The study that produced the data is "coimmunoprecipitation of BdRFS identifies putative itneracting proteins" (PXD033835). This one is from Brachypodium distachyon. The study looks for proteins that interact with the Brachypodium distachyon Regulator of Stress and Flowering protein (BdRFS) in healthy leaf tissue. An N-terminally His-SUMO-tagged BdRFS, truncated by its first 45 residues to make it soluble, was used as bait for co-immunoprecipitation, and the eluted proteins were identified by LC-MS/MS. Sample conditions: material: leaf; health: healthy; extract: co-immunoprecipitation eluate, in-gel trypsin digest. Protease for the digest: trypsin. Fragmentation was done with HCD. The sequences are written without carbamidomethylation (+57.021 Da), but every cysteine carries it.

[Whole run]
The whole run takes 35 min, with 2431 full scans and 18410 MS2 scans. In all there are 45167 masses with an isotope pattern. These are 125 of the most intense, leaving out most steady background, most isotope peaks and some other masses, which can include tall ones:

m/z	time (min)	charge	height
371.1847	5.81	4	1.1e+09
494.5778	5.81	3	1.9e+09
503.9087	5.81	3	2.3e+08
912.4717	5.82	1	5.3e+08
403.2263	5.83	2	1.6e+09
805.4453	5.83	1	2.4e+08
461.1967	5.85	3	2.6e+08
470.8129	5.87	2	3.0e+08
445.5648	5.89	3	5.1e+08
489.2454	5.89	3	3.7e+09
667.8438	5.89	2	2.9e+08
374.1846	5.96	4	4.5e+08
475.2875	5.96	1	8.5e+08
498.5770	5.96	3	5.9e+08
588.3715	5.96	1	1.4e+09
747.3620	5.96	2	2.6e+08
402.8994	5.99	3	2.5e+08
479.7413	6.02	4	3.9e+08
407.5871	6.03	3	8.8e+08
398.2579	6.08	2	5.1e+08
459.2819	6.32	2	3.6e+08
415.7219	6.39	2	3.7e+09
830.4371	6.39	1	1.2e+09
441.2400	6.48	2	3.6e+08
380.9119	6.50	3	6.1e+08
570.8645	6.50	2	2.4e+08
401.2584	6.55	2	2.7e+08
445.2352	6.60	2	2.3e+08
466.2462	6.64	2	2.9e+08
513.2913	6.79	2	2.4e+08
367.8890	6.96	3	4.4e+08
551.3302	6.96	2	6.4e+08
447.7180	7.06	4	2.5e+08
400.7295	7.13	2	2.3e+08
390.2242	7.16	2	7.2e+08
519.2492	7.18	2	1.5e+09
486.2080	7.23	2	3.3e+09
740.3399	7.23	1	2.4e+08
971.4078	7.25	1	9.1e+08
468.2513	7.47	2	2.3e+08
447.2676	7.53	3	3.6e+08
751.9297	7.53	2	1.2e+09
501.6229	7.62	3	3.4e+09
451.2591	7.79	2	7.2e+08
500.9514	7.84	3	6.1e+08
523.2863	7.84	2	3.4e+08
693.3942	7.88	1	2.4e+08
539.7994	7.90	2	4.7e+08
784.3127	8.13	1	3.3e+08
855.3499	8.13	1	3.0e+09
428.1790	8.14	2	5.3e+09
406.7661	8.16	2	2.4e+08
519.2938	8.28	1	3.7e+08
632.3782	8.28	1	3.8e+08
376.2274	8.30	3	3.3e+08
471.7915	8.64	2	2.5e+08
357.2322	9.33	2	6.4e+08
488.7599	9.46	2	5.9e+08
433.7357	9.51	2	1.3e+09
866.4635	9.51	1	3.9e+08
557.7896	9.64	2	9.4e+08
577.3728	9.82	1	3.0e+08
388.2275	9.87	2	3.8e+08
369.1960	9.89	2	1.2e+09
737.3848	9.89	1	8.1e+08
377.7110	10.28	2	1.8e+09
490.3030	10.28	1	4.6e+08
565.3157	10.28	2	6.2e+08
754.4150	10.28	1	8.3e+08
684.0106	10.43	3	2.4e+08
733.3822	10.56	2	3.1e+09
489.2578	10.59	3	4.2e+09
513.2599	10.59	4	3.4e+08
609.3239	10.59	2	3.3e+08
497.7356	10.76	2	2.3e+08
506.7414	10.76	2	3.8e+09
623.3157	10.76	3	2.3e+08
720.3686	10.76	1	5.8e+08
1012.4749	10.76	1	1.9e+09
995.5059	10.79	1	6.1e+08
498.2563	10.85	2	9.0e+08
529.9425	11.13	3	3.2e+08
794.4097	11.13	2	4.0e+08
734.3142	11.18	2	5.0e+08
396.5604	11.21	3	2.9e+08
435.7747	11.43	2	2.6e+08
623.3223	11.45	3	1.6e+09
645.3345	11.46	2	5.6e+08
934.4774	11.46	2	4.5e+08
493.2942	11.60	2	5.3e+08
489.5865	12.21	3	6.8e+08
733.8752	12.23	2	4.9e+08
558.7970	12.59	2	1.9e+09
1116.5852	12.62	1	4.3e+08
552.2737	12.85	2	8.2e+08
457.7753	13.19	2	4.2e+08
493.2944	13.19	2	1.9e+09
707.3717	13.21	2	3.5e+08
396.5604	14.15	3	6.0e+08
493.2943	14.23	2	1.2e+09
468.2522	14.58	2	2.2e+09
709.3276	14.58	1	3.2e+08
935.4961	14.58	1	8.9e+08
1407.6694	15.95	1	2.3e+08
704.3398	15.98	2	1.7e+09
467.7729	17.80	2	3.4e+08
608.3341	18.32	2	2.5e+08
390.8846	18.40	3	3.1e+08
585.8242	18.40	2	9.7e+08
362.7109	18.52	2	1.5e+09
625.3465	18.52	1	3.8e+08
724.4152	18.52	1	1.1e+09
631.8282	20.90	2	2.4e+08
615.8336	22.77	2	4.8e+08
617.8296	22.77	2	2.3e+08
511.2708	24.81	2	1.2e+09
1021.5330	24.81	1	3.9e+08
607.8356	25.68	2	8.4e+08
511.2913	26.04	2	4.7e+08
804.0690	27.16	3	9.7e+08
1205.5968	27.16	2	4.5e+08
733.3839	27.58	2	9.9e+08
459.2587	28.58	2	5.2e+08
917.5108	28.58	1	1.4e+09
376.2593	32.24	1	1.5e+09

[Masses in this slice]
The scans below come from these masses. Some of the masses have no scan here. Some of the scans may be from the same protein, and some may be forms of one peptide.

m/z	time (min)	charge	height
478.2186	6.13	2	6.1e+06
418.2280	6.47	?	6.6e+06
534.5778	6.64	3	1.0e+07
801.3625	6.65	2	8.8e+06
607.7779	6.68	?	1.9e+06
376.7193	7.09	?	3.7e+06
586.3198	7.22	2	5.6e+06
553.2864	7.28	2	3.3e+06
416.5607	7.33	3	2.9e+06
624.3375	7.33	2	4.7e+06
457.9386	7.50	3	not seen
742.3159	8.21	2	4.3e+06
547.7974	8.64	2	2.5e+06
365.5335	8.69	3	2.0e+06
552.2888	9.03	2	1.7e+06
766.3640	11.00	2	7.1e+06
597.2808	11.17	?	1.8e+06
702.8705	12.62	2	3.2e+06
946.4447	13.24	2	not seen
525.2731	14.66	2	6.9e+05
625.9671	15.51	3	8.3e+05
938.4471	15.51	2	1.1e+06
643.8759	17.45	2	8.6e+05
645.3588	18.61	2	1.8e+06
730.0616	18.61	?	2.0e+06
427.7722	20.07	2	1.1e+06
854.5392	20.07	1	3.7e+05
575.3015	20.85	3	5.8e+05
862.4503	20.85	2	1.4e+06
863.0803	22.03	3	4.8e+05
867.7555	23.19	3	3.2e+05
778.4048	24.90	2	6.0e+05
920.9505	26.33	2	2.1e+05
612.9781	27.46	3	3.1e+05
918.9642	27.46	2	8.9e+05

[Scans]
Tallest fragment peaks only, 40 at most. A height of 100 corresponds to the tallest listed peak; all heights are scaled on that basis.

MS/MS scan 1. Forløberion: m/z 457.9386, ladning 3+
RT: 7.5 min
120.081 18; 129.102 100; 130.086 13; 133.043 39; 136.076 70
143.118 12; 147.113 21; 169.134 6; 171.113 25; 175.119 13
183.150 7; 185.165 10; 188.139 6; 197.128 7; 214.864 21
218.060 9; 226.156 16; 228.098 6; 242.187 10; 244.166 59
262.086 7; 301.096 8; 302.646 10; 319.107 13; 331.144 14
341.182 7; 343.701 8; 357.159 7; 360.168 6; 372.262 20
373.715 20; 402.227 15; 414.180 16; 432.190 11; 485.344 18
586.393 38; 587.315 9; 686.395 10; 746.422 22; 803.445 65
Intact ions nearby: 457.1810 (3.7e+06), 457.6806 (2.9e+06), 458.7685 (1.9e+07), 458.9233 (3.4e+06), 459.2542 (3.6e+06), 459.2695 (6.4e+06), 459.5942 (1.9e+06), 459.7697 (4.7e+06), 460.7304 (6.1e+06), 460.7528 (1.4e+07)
What it could be: no confident match

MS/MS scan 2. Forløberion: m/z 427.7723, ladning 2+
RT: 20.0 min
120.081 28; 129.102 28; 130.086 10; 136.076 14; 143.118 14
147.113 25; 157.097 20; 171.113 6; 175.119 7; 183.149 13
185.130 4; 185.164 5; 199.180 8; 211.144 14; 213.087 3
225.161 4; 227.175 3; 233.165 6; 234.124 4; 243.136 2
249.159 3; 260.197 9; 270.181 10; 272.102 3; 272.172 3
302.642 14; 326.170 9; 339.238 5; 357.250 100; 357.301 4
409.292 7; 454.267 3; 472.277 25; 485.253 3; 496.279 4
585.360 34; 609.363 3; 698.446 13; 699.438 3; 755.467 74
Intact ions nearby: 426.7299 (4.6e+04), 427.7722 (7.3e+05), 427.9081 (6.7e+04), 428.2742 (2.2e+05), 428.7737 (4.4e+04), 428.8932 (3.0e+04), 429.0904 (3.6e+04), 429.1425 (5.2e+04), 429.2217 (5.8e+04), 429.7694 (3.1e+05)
What it could be:
1) VGIIDPLK (99%)
From: a variant or close relative of Uncharacterized protein (LOC100833521, I1H9V2)
Peaks accounted for:
  129.102 a2
  130.086 y1-NH3
  143.118 int(GI-CO)
  147.113 y1
  157.097 b2
  171.113 int(GI)
  183.149 int(PL-CO)
  199.180 int(II-CO)
  211.144 int(PL)
  213.087 int(DP)
  227.175 int(II)
  260.197 y2
  270.181 b3
  326.170 int(IDP)
  339.238 y3-H2O
  357.250 y3
  454.267 y4-H2O
  472.277 y4
  585.360 y5
  698.446 y6
  755.467 y7

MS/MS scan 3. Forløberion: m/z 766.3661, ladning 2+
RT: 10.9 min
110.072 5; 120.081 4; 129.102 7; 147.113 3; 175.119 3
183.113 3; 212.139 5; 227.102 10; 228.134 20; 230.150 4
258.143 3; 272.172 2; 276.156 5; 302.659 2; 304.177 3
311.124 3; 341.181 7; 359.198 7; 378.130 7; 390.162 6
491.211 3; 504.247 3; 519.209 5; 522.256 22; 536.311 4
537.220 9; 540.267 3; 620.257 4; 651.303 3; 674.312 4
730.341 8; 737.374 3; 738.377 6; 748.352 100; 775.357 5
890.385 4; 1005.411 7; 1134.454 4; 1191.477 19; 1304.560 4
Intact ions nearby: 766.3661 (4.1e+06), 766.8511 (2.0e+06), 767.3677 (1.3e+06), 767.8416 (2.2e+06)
What it could be: no reliable match

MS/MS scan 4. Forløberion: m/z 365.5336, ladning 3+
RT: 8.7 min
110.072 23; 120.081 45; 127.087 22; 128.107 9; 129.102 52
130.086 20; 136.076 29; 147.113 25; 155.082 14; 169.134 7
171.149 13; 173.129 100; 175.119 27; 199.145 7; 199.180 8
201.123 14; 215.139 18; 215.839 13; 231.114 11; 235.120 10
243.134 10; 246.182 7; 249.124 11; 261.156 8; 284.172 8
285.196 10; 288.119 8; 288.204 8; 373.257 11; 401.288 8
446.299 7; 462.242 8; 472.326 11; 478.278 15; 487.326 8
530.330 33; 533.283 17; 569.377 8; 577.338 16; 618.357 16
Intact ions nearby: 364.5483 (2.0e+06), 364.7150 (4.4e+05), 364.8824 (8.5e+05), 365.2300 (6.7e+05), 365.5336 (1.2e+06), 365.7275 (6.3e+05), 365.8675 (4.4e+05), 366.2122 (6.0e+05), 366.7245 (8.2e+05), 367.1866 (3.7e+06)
What it could be:
1) SIEFTDRVK (98%)
From: Uncharacterized protein (LOC100833521, I1H9V2)
Peaks accounted for:
  120.081 imm. F
  129.102 y1-H2O
  130.086 y1-NH3
  147.113 y1
  173.129 a2
  201.123 b2
  246.182 y2
  618.357 y5

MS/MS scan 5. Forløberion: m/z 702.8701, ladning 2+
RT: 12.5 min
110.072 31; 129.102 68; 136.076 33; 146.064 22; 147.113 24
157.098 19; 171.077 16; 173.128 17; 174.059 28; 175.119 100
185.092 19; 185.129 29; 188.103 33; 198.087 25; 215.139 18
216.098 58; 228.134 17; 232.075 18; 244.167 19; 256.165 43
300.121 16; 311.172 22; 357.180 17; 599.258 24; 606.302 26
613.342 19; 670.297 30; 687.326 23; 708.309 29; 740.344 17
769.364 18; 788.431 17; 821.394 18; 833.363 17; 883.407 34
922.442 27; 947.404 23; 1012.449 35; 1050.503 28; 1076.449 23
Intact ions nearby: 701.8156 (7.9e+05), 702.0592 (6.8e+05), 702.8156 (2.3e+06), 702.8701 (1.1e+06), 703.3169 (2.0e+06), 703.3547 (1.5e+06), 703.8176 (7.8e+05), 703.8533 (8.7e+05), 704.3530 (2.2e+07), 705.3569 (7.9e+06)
What it could be:
1) IAAVQTLSGTGACR (99%)
From: Aspartate aminotransferase (LOC100826634, I1GY46)
Peaks accounted for:
  175.119 y1
  185.129 b2
  256.165 b3
  708.309 y7
  821.394 y8
  922.442 y9
  1050.503 y10
Another precursor seems to contribute: NTLENYAYNM[+15.9949]R, 2+, precursor 702.82. Ions: b2 216.098, y4 599.258, y5 670.297, y6 833.363, y7 947.404, y8 1076.449

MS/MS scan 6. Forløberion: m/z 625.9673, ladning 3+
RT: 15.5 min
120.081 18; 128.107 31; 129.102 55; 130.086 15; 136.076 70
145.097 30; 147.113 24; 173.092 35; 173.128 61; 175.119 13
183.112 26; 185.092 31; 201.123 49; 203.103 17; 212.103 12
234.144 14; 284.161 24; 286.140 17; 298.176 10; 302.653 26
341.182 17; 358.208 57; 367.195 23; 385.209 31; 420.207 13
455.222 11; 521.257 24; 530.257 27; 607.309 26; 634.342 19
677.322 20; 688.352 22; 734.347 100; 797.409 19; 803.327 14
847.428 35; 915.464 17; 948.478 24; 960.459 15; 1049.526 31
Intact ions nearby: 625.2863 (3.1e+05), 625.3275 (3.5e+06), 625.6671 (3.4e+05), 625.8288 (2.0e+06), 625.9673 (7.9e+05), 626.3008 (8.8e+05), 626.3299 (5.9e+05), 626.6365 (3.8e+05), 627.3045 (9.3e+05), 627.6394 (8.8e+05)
What it could be:
1) MKEGQNDIYYITGESK (99%)
From: Histidine kinase/HSP90-like ATPase domain-containing protein (LOC100838713, I1I8C1)
Peaks accounted for:
  129.102 y1-H2O
  130.086 y1-NH3
  136.076 imm. Y
  147.113 y1
  173.092 y3-H2O^2+
  234.144 y2
  420.207 y4
  521.257 y5
  634.342 y6
  797.409 y7
  803.327 b7
  960.459 y8

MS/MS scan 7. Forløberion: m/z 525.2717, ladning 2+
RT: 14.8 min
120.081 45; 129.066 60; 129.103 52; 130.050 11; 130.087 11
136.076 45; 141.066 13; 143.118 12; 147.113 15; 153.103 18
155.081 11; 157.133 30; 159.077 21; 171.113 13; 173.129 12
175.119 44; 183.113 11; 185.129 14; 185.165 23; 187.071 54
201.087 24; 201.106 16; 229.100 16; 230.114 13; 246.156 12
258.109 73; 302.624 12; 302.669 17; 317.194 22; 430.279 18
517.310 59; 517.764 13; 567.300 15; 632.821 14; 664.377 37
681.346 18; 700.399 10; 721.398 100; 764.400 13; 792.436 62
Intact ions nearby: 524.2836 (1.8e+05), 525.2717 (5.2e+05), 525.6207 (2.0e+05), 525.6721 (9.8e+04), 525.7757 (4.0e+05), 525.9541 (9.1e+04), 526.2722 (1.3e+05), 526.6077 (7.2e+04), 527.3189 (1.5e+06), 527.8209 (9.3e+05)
What it could be:
1) AGEAGFSLAAR (99%)
From: PH domain-containing protein (LOC100824481, I1HC41)
Peaks accounted for:
  120.081 imm. F
  129.066 b2
  157.133 int(LA-CO)
  159.077 int(GE-CO)
  175.119 y1
  185.129 int(LA)
  187.071 int(GE)
  201.087 int(EA)
  230.114 a3
  246.156 y2
  258.109 b3
  317.194 y3
  430.279 y4
  517.310 y5
  664.377 y6
  721.398 y7
  792.436 y8

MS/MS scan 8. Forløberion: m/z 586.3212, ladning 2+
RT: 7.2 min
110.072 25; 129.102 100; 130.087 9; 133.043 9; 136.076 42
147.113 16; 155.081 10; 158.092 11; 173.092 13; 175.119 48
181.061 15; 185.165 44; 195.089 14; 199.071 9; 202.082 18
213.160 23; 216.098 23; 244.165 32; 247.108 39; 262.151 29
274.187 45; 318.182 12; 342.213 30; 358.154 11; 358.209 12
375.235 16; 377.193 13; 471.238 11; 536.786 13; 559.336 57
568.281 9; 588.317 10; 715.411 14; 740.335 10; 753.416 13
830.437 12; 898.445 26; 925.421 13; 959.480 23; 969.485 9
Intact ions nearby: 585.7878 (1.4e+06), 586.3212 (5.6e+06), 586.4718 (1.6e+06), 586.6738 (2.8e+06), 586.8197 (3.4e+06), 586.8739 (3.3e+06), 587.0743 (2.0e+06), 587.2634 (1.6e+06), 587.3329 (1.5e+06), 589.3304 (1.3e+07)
What it could be:
1) VLEDKPDLSR (98%)
From: Coenzyme Q-binding protein COQ10 START domain-containing protein (LOC100823459, I1HF31)
Peaks accounted for:
  158.092 y1-NH3
  175.119 y1
  185.165 a2
  213.160 b2
  262.151 y2
  358.209 y6^2+
  375.235 y3
  471.238 y8-H2O^2+
  536.786 y9^2+
  715.411 y6
  830.437 y7
  959.480 y8

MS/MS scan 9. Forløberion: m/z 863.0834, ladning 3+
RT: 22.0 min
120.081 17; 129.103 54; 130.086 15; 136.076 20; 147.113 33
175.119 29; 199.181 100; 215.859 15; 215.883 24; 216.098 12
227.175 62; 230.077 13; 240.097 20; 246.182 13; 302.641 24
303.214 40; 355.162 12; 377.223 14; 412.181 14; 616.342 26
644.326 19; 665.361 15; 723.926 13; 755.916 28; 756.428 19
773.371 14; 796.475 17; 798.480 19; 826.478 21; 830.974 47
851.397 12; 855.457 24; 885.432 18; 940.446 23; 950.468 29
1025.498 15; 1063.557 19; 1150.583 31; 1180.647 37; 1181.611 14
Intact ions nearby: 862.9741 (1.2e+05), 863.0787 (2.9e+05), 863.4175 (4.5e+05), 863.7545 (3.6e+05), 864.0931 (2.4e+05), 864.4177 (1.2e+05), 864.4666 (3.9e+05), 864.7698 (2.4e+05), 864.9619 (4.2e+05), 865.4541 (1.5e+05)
What it could be:
1) LLEQDNTDLGYDAAKGEYVDMVK (90%)
From: a variant or close relative of Uncharacterized protein (LOC100833521, I1H9V2)
Peaks accounted for:
  129.103 y1-H2O
  130.086 y1-NH3
  136.076 imm. Y
  147.113 y1
  199.181 a2
  227.175 b2
  246.182 y2
  377.223 y3
  773.371 y14^2+
  940.446 y8

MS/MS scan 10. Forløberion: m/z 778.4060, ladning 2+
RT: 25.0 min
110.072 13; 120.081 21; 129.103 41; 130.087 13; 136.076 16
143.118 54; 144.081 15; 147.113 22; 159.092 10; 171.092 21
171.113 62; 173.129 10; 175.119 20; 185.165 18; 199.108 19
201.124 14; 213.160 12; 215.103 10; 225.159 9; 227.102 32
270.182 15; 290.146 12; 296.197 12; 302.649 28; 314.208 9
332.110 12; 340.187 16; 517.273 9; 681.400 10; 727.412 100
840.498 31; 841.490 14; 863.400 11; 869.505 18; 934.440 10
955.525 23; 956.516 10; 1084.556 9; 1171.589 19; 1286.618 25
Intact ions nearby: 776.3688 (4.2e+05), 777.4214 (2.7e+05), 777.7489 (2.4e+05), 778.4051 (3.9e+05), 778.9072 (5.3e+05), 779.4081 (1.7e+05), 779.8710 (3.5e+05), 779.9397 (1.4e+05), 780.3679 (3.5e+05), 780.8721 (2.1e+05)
What it could be:
1) GIVDSEDLPLNIS[+27.9949]R (90%)
From: Histidine kinase/HSP90-like ATPase domain-containing protein (LOC100838713, I1I8C1)
Peaks accounted for:
  143.118 a2
  171.113 b2
  175.119 y1
  185.165 int(IV-CO)
  213.160 int(IV)
  215.103 int(VD)
  270.182 b3
  290.146 y2
  332.110 int(DSE)
  517.273 y4
  727.412 y6
  840.498 y7
  955.525 y8
  1084.556 y9
  1171.589 y10
  1286.618 y11

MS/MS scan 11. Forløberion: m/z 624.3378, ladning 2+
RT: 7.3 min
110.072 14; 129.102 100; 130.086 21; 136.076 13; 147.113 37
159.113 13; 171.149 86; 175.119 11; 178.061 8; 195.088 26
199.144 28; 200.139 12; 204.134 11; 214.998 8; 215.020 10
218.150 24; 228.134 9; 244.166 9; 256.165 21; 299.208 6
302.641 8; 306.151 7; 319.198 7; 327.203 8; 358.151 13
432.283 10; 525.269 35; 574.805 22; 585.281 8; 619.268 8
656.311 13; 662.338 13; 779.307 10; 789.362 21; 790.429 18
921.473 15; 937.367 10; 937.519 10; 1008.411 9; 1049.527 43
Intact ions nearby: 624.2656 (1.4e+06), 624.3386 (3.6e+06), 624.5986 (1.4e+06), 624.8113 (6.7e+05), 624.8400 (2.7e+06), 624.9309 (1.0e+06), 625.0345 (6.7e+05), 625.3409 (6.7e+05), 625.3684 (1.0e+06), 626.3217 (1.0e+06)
What it could be:
1) VVGAMKDDLTAK (99%)
From: Thioredoxin domain-containing protein (LOC104582621, I1HHU7)
Peaks accounted for:
  129.102 y1-H2O
  130.086 y1-NH3
  147.113 y1
  171.149 a2
  199.144 b2
  200.139 y2-H2O
  218.150 y2
  228.134 int(VGA)
  256.165 b3
  299.208 a4
  319.198 y3
  327.203 b4
  432.283 y4
  525.269 y10^2+
  574.805 y11^2+
  662.338 y6
  790.429 y7
  921.473 y8
  1049.527 y10

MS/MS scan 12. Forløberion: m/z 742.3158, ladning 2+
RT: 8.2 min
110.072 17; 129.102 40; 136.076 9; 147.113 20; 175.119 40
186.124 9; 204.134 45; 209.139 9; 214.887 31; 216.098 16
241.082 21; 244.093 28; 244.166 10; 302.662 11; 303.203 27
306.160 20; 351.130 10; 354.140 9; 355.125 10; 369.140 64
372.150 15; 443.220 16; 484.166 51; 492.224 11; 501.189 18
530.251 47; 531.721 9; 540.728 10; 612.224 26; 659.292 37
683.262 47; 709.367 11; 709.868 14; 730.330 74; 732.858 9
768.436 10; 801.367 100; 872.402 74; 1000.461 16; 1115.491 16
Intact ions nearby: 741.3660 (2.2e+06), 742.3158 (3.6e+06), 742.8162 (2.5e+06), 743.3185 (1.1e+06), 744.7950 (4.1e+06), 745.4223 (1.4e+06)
What it could be:
1) [-17.0265]-QEQDQAAAESHMR (99%)
From: acetyl-CoA C-acyltransferase (LOC100834503, I1IDX9)
Peaks accounted for:
  110.072 imm. H
  175.119 y1
  216.098 int(QD-CO)
  241.082 b2
  244.093 int(QD)
  306.160 y2
  351.130 b3-H2O
  354.140 int(ESH)
  369.140 b3
  372.150 int(QDQ)
  443.220 y3
  484.166 b4
  492.224 y9-NH3^2+
  530.251 y4
  612.224 b5
  659.292 y5
  683.262 b6
  730.330 y6
  801.367 y7
  872.402 y8
  1000.461 y9
  1115.491 y10

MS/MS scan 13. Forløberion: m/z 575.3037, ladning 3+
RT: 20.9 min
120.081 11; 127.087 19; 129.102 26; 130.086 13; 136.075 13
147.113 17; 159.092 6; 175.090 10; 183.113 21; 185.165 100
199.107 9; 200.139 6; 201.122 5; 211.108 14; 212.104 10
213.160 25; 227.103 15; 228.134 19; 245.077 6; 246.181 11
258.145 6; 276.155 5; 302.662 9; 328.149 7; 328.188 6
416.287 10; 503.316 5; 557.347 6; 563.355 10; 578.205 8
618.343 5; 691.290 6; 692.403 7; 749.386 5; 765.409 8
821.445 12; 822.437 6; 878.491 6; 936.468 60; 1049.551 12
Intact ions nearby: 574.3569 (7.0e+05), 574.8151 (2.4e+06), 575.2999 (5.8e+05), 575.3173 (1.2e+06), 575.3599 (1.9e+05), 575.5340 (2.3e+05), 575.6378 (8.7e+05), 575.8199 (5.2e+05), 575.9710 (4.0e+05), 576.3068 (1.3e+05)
What it could be:
1) LNPETYQLFDKVEK (99%)
From: Adenosine 5'-phosphosulfate reductase (LOC100828269, I1GU32)
Peaks accounted for:
  120.081 imm. F
  129.102 y1-H2O
  130.086 y1-NH3
  136.075 imm. Y
  147.113 y1
  200.139 a2
  211.108 b2-NH3
  228.134 b2
  258.145 y2-H2O
  276.155 y2
  328.149 int(PET)
  503.316 y4
  618.343 y5
  765.409 y6
  878.491 y7
Another precursor seems to contribute: VLDEEFGIVK, 2+, precursor 574.82. Ions: b2 213.160, y2 246.181, b3 328.188, y4 416.287, y5 563.355, y8 936.468, y9 1049.551

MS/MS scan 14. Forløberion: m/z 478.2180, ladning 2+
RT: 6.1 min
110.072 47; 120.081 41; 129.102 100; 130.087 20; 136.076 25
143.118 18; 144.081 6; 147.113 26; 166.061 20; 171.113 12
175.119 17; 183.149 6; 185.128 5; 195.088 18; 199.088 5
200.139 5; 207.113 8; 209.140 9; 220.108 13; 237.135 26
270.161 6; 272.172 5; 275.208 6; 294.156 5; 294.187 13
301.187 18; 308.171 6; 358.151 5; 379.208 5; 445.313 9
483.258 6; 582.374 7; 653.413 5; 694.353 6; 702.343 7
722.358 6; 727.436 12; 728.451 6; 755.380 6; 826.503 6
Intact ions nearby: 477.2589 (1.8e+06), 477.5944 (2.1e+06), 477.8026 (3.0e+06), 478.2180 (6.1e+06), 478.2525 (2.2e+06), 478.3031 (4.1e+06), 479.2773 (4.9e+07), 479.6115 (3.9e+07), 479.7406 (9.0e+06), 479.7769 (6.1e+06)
What it could be: not identified

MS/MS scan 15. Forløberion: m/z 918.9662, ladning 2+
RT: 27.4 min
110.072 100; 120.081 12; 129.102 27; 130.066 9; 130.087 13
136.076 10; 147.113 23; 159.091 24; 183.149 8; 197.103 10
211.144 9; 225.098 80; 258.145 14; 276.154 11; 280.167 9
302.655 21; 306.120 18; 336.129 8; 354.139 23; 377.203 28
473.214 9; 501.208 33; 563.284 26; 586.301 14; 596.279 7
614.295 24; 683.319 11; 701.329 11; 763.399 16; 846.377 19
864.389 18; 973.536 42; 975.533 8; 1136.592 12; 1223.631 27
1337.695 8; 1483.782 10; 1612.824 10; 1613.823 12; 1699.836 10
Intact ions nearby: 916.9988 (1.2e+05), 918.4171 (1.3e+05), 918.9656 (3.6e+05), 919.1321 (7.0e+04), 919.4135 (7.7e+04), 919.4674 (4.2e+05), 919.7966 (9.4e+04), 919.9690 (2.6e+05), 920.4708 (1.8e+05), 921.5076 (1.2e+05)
What it could be:
1) HSEFISYPISLWTEK (99%)
From: Histidine kinase/HSP90-like ATPase domain-containing protein (LOC100838713, I1I8C1)
Peaks accounted for:
  110.072 imm. H
  120.081 imm. F
  129.102 y1-H2O
  130.087 y1-NH3
  136.076 imm. Y
  147.113 y1
  159.091 imm. W
  183.149 int(PI-CO)
  197.103 a2
  211.144 int(PI)
  225.098 b2
  258.145 y2-H2O
  276.154 y2
  336.129 b3-H2O
  354.139 b3
  377.203 y3
  473.214 a4
  501.208 b4
  563.284 y4
  586.301 a5
  596.279 b5-H2O
  614.295 b5
  683.319 b6-H2O
  701.329 b6
  763.399 y6
  846.377 b7-H2O
  864.389 b7
  973.536 y8
  1136.592 y9
  1223.631 y10
  1483.782 y12
  1612.824 y13
  1613.823 y13 iso1

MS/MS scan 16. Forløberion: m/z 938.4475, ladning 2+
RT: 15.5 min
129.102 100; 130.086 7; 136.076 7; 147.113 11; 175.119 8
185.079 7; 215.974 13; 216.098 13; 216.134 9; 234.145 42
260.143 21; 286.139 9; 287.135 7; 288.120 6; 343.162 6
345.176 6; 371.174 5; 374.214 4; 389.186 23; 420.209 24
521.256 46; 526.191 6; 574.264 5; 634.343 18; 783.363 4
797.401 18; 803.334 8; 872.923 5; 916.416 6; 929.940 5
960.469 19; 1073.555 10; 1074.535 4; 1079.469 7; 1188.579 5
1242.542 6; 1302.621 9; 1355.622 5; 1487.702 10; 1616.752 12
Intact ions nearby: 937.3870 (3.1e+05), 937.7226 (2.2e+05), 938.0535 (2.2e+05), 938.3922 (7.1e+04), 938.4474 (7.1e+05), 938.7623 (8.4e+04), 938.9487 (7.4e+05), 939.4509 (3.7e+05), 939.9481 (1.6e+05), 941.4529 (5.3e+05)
Same neutral mass as scan 6, at another charge and at about the same time. Recurring here: scan 6's b7, y1, y2, y4, y5, y6, y7 and y8.
What it could be:
1) MKEGQNDIYYITGESK (99%)
From: Histidine kinase/HSP90-like ATPase domain-containing protein (LOC100838713, I1I8C1)
Peaks accounted for:
  129.102 y1-H2O
  130.086 y1-NH3
  136.076 imm. Y
  147.113 y1
  216.134 y2-H2O
  234.145 y2
  260.143 b2
  288.120 int(TGE)
  343.162 int(NDI)
  345.176 y3-H2O
  371.174 b3-H2O
  389.186 b3
  420.209 y4
  521.256 y5
  574.264 b5
  634.343 y6
  797.401 y7
  803.334 b7
  872.923 y15^2+
  916.416 b8
  960.469 y8
  1073.555 y9
  1188.579 y10
  1242.542 b10
  1302.621 y11
  1355.622 b11
  1487.702 y13
  1616.752 y14

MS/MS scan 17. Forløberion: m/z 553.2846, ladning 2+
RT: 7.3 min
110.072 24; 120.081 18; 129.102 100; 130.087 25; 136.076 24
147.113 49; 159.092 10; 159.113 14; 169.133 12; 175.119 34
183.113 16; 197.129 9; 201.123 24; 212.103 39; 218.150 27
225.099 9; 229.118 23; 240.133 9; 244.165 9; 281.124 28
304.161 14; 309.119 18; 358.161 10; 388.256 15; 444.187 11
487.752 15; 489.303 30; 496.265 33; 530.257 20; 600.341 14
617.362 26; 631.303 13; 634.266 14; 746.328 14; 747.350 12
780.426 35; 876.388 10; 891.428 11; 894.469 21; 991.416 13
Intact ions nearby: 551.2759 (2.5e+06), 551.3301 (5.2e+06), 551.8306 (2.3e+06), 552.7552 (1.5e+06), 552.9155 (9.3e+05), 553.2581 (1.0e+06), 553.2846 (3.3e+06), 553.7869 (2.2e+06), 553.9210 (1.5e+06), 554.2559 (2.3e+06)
What it could be:
1) GGPNYQTGLAK (99%)
From: ATP citrate synthase (LOC100839155, I1IHE7)
Peaks accounted for:
  129.102 y1-H2O
  130.087 y1-NH3
  136.076 imm. Y
  147.113 y1
  201.123 y2-NH3
  212.103 b3
  218.150 y2
  309.119 b4-NH3
  388.256 y4
  487.752 y9-NH3^2+
  489.303 y5
  496.265 y9^2+
  600.341 y6-NH3
  617.362 y6
  780.426 y7
  894.469 y8

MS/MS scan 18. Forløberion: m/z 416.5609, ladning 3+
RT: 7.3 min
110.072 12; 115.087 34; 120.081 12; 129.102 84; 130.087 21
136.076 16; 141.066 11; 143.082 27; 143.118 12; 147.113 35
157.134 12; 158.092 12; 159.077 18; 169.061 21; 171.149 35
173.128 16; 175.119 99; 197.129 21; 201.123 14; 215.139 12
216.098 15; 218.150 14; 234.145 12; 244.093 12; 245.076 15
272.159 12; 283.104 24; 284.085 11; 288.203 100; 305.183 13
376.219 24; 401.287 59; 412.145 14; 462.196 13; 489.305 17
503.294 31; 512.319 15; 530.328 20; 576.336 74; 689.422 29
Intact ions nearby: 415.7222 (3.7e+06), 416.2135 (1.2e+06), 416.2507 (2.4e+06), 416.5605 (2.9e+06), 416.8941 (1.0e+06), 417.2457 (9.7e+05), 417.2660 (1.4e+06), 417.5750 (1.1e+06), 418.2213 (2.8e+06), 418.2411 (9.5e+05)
What it could be:
1) VVGAMKDDLTAK (60%)
From: Thioredoxin domain-containing protein (LOC104582621, I1HHU7), if the peptide is right
Peaks accounted for:
  129.102 y1-H2O
  130.087 y1-NH3
  147.113 y1
  171.149 a2
  201.123 y2-NH3
  218.150 y2
Another precursor seems to contribute: AAISIAASK, 2+, precursor 416.25. Ions: b2 143.082, y2 234.145, y3 305.183, y4 376.219, y5 489.305, y6 576.336, y7 689.422

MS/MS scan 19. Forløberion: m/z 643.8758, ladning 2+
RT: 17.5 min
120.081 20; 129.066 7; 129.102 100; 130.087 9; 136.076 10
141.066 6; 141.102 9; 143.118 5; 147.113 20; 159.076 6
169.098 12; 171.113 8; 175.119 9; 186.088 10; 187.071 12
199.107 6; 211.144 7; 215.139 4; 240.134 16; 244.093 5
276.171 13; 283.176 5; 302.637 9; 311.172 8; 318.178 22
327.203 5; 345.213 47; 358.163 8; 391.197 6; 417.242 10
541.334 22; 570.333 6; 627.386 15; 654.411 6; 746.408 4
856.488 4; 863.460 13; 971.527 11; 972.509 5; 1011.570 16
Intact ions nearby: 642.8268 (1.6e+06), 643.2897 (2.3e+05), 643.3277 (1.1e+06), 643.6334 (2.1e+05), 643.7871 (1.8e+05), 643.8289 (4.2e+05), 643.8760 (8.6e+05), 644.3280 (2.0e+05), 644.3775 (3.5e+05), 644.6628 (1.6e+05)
What it could be:
1) FKDEIIPVPTK (99%)
From: acetyl-CoA C-acyltransferase (LOC100834503, I1IDX9)
Peaks accounted for:
  120.081 imm. F
  129.102 y1-H2O
  130.087 y1-NH3
  147.113 y1
  276.171 b2
  327.203 y3-H2O
  345.213 y3
  358.163 int(DEI)
  391.197 b3
  541.334 y5
  570.333 y10^2+
  654.411 y6
  746.408 b6
  1011.570 y9

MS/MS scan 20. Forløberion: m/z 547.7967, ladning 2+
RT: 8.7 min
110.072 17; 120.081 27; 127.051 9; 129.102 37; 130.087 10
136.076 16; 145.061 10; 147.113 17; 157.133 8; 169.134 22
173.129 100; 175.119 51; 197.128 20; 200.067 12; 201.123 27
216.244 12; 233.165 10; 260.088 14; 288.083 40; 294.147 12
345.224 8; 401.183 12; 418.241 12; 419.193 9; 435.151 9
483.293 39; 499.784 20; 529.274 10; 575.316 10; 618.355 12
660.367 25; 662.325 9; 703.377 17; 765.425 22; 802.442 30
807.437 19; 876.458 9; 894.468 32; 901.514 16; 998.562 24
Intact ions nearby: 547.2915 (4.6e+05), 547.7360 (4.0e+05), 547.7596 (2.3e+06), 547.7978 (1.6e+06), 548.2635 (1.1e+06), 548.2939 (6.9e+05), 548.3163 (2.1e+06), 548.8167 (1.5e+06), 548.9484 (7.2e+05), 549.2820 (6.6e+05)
The same neutral mass as scan 4, in a different charge state and at about the same time. Recurring here: that scan's b2, y1 and y5.
What it could be:
1) SIEFTDRVK (99%)
From: Uncharacterized protein (LOC100833521, I1H9V2)
Peaks accounted for:
  120.081 imm. F
  129.102 y1-H2O
  130.087 y1-NH3
  147.113 y1
  173.129 a2
  201.123 b2
  618.355 y5
  765.425 y6
  876.458 y7-H2O
  894.468 y7

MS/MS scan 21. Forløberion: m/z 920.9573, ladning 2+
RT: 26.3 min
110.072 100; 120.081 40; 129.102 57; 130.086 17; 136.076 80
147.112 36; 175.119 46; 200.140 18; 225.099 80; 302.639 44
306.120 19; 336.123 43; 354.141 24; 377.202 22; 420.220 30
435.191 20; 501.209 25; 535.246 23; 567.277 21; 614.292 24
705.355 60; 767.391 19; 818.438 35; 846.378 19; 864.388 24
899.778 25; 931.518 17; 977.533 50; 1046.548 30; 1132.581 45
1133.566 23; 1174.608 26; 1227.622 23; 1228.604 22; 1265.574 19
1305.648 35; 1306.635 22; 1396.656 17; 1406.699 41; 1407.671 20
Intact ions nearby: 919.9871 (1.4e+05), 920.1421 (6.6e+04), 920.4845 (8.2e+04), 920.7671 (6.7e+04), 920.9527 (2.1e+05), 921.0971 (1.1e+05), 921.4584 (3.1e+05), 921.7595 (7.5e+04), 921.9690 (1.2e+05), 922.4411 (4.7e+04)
Compared with scan 15, this peptide measures about 3.98 Da heavier. The peaks in common include scan 15's b2, b3, b4, b5, b7, y1 and y3. Moved by the same mass: scan 15's y4 to 567.277, y6 to 767.391, y8 to 977.533, y10 to 1227.622.
What it could be:
1) HSEFISYPISLW[+3.9949]TEK (90%)
From: Histidine kinase/HSP90-like ATPase domain-containing protein (LOC100838713, I1I8C1)
Peaks accounted for:
  110.072 imm. H
  120.081 imm. F
  129.102 y1-H2O
  130.086 y1-NH3
  136.076 imm. Y
  147.112 y1
  225.099 b2
  354.141 b3
  377.202 y3
  501.209 b4
  567.277 y4
  614.292 b5
  767.391 y6
  846.378 b7-H2O
  864.388 b7
  977.533 y8
  1227.622 y10

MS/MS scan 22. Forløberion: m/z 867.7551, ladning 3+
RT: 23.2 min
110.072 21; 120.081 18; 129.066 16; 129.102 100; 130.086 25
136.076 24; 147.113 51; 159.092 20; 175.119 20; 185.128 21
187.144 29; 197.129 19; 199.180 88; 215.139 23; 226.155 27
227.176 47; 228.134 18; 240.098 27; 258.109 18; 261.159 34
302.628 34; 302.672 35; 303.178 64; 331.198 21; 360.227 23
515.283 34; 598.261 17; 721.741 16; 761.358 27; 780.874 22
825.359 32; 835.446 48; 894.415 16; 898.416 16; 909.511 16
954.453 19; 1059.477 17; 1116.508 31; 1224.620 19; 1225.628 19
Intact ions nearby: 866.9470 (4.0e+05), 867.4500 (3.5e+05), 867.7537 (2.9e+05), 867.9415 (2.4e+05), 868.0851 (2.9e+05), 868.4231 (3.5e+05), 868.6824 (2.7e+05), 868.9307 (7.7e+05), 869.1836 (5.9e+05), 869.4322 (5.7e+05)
What it could be:
1) LLEQDNTDLGYDAAKGEYVDMIK (90%)
From: Uncharacterized protein (LOC100833521, I1H9V2)
Peaks accounted for:
  129.102 y1-H2O
  130.086 y1-NH3
  136.076 imm. Y
  147.113 y1
  199.180 a2
  227.176 b2
  258.109 int(DAA)
  894.415 y16^2+
  954.453 y8
  1059.477 y19^2+
  1224.620 y11
  1225.628 y11 iso1

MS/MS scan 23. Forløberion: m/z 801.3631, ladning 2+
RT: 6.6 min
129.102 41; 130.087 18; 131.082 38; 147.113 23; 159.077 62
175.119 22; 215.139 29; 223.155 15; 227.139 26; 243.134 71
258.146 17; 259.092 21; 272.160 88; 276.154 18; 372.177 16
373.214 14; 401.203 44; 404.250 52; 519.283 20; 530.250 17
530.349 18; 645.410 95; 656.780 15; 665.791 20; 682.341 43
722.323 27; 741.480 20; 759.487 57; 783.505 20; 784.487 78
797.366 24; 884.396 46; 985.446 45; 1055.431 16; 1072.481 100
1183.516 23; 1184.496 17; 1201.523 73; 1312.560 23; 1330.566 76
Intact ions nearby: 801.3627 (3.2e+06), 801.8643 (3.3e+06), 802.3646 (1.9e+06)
What it could be:
1) SAIEESTSDYDKEK (99%)
From: Uncharacterized protein (LOC100833521, I1H9V2)
Peaks accounted for:
  129.102 y1-H2O
  130.087 y1-NH3
  131.082 a2
  147.113 y1
  159.077 b2
  215.139 int(IE-CO)
  243.134 int(IE)
  258.146 y2-H2O
  259.092 int(EE)
  272.160 b3
  276.154 y2
  372.177 int(IEE)
  401.203 b4
  404.250 y3
  519.283 y4
  530.250 b5
  656.780 y11-H2O^2+
  665.791 y11^2+
  682.341 y5
  722.323 y12^2+
  797.366 y6
  884.396 y7
  985.446 y8
  1072.481 y9
  1183.516 y10-H2O
  1184.496 y10-NH3
  1201.523 y10
  1312.560 y11-H2O
  1330.566 y11

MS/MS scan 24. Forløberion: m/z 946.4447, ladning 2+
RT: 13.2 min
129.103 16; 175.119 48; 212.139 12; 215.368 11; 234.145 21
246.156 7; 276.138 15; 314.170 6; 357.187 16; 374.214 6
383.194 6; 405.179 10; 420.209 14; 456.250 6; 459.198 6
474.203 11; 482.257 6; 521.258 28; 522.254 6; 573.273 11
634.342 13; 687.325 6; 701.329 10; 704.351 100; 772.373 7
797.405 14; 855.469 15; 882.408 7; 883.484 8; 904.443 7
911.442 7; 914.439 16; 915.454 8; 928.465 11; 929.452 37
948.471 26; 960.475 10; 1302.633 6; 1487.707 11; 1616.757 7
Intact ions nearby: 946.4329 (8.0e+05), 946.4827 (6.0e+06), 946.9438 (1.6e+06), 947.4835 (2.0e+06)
Relative to scan 16, this peptide measures about 15.99 Da heavier. Recurring here: scan 16's y4, y5, y6, y7, y8, y11, y13 and y14. Shifted by that mass: that scan's b2 to 276.138, b3 to 405.179.
What it could be:
1) M[+15.9949]KEGQNDIYYITGESK (99%)
From: Histidine kinase/HSP90-like ATPase domain-containing protein (LOC100838713, I1I8C1)
Peaks accounted for:
  129.103 y1-H2O
  212.139 b2-CH4SO
  234.145 y2
  276.138 b2
  405.179 b3
  420.209 y4
  521.258 y5
  634.342 y6
  797.405 y7
  914.439 precursor-CH4SO^2+
  960.475 y8
  1302.633 y11
  1487.707 y13
  1616.757 y14

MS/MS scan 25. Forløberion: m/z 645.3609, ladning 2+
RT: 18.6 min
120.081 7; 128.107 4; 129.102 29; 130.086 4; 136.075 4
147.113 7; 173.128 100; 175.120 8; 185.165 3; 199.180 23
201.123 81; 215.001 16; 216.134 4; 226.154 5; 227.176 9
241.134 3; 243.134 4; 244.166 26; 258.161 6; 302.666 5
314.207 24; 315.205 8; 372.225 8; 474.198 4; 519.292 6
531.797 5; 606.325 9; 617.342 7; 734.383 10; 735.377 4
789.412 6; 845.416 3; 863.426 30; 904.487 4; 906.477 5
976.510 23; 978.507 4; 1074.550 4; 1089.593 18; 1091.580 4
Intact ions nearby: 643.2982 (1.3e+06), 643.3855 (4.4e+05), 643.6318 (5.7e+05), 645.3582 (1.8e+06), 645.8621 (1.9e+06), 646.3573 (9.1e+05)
What it could be:
1) TVIIEQSFGAPK (99%)
From: Uncharacterized protein (LOC100833521, I1H9V2)
Peaks accounted for:
  120.081 imm. F
  129.102 y1-H2O
  130.086 y1-NH3
  147.113 y1
  173.128 a2
  199.180 int(II-CO)
  201.123 b2
  226.154 y2-H2O
  227.176 int(II)
  243.134 int(IE)
  244.166 y2
  314.207 b3
  315.205 y3
  372.225 y4
  519.292 y5
  606.325 y6
  734.383 y7
  845.416 y8-H2O
  863.426 y8
  976.510 y9
  1089.593 y10

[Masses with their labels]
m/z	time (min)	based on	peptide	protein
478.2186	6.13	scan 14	not assigned	-
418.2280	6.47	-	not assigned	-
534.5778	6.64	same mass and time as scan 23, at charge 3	SAIEESTSDYDKEK	Uncharacterized protein (I1H9V2)
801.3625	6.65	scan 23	SAIEESTSDYDKEK	Uncharacterized protein (I1H9V2)
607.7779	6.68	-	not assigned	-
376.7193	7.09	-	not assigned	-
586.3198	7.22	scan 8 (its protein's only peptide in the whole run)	VLEDKPDLSR	Coenzyme Q-binding protein COQ10 START domain-containing protein (I1HF31) (rests on one peptide)
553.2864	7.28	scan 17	GGPNYQTGLAK	ATP citrate synthase (I1IHE7)
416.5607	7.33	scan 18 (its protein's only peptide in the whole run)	VVGAMKDDLTAK (uncertain)	Thioredoxin domain-containing protein (I1HHU7), if the peptide is right (rests on one peptide)
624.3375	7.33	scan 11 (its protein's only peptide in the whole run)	VVGAMKDDLTAK	Thioredoxin domain-containing protein (I1HHU7) (rests on one peptide)
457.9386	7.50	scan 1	not assigned	-
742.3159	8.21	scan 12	[-17.0265]-QEQDQAAAESHMR	acetyl-CoA C-acyltransferase (I1IDX9)
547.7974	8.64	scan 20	SIEFTDRVK	Uncharacterized protein (I1H9V2)
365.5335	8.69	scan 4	SIEFTDRVK	Uncharacterized protein (I1H9V2)
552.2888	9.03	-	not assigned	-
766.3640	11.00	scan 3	not assigned	-
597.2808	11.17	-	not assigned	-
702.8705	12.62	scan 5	IAAVQTLSGTGACR	Aspartate aminotransferase (I1GY46)
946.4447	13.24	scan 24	M[+15.9949]KEGQNDIYYITGESK	Histidine kinase/HSP90-like ATPase domain-containing protein (I1I8C1)
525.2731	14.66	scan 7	AGEAGFSLAAR	PH domain-containing protein (I1HC41)
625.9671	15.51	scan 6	MKEGQNDIYYITGESK	Histidine kinase/HSP90-like ATPase domain-containing protein (I1I8C1)
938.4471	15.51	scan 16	MKEGQNDIYYITGESK	Histidine kinase/HSP90-like ATPase domain-containing protein (I1I8C1)
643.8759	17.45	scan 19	FKDEIIPVPTK	acetyl-CoA C-acyltransferase (I1IDX9)
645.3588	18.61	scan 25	TVIIEQSFGAPK	Uncharacterized protein (I1H9V2)
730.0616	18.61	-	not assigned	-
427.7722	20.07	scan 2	VGIIDPLK	a variant or close relative of Uncharacterized protein (I1H9V2)
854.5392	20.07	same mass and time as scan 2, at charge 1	VGIIDPLK	a variant or close relative of Uncharacterized protein (I1H9V2)
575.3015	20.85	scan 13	LNPETYQLFDKVEK	Adenosine 5'-phosphosulfate reductase (I1GU32)
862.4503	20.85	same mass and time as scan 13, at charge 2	LNPETYQLFDKVEK	Adenosine 5'-phosphosulfate reductase (I1GU32)
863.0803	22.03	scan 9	LLEQDNTDLGYDAAKGEYVDMVK	a variant or close relative of Uncharacterized protein (I1H9V2)
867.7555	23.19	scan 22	LLEQDNTDLGYDAAKGEYVDMIK	Uncharacterized protein (I1H9V2)
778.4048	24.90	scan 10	GIVDSEDLPLNIS[+27.9949]R	Histidine kinase/HSP90-like ATPase domain-containing protein (I1I8C1)
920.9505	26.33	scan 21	HSEFISYPISLW[+3.9949]TEK	Histidine kinase/HSP90-like ATPase domain-containing protein (I1I8C1)
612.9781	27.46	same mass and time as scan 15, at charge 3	HSEFISYPISLWTEK	Histidine kinase/HSP90-like ATPase domain-containing protein (I1I8C1)
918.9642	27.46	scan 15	HSEFISYPISLWTEK	Histidine kinase/HSP90-like ATPase domain-containing protein (I1I8C1)

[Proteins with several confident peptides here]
- Scans 2, 4, 9, 20, 22, 23 and 25: 6 peptides of Uncharacterized protein (LOC100833521, I1H9V2) or of its close relatives.
- Scans 6, 10, 15, 16, 21 and 24: 3 peptides of Histidine kinase/HSP90-like ATPase domain-containing protein (LOC100838713, I1I8C1). These scans cover residues 198-212, 360-373 and 457-472 of its 700 residues.
- Scans 12 and 19: 2 peptides of acetyl-CoA C-acyltransferase (LOC100834503, I1IDX9). These scans cover residues 211-223 and 233-243 of its 461 residues.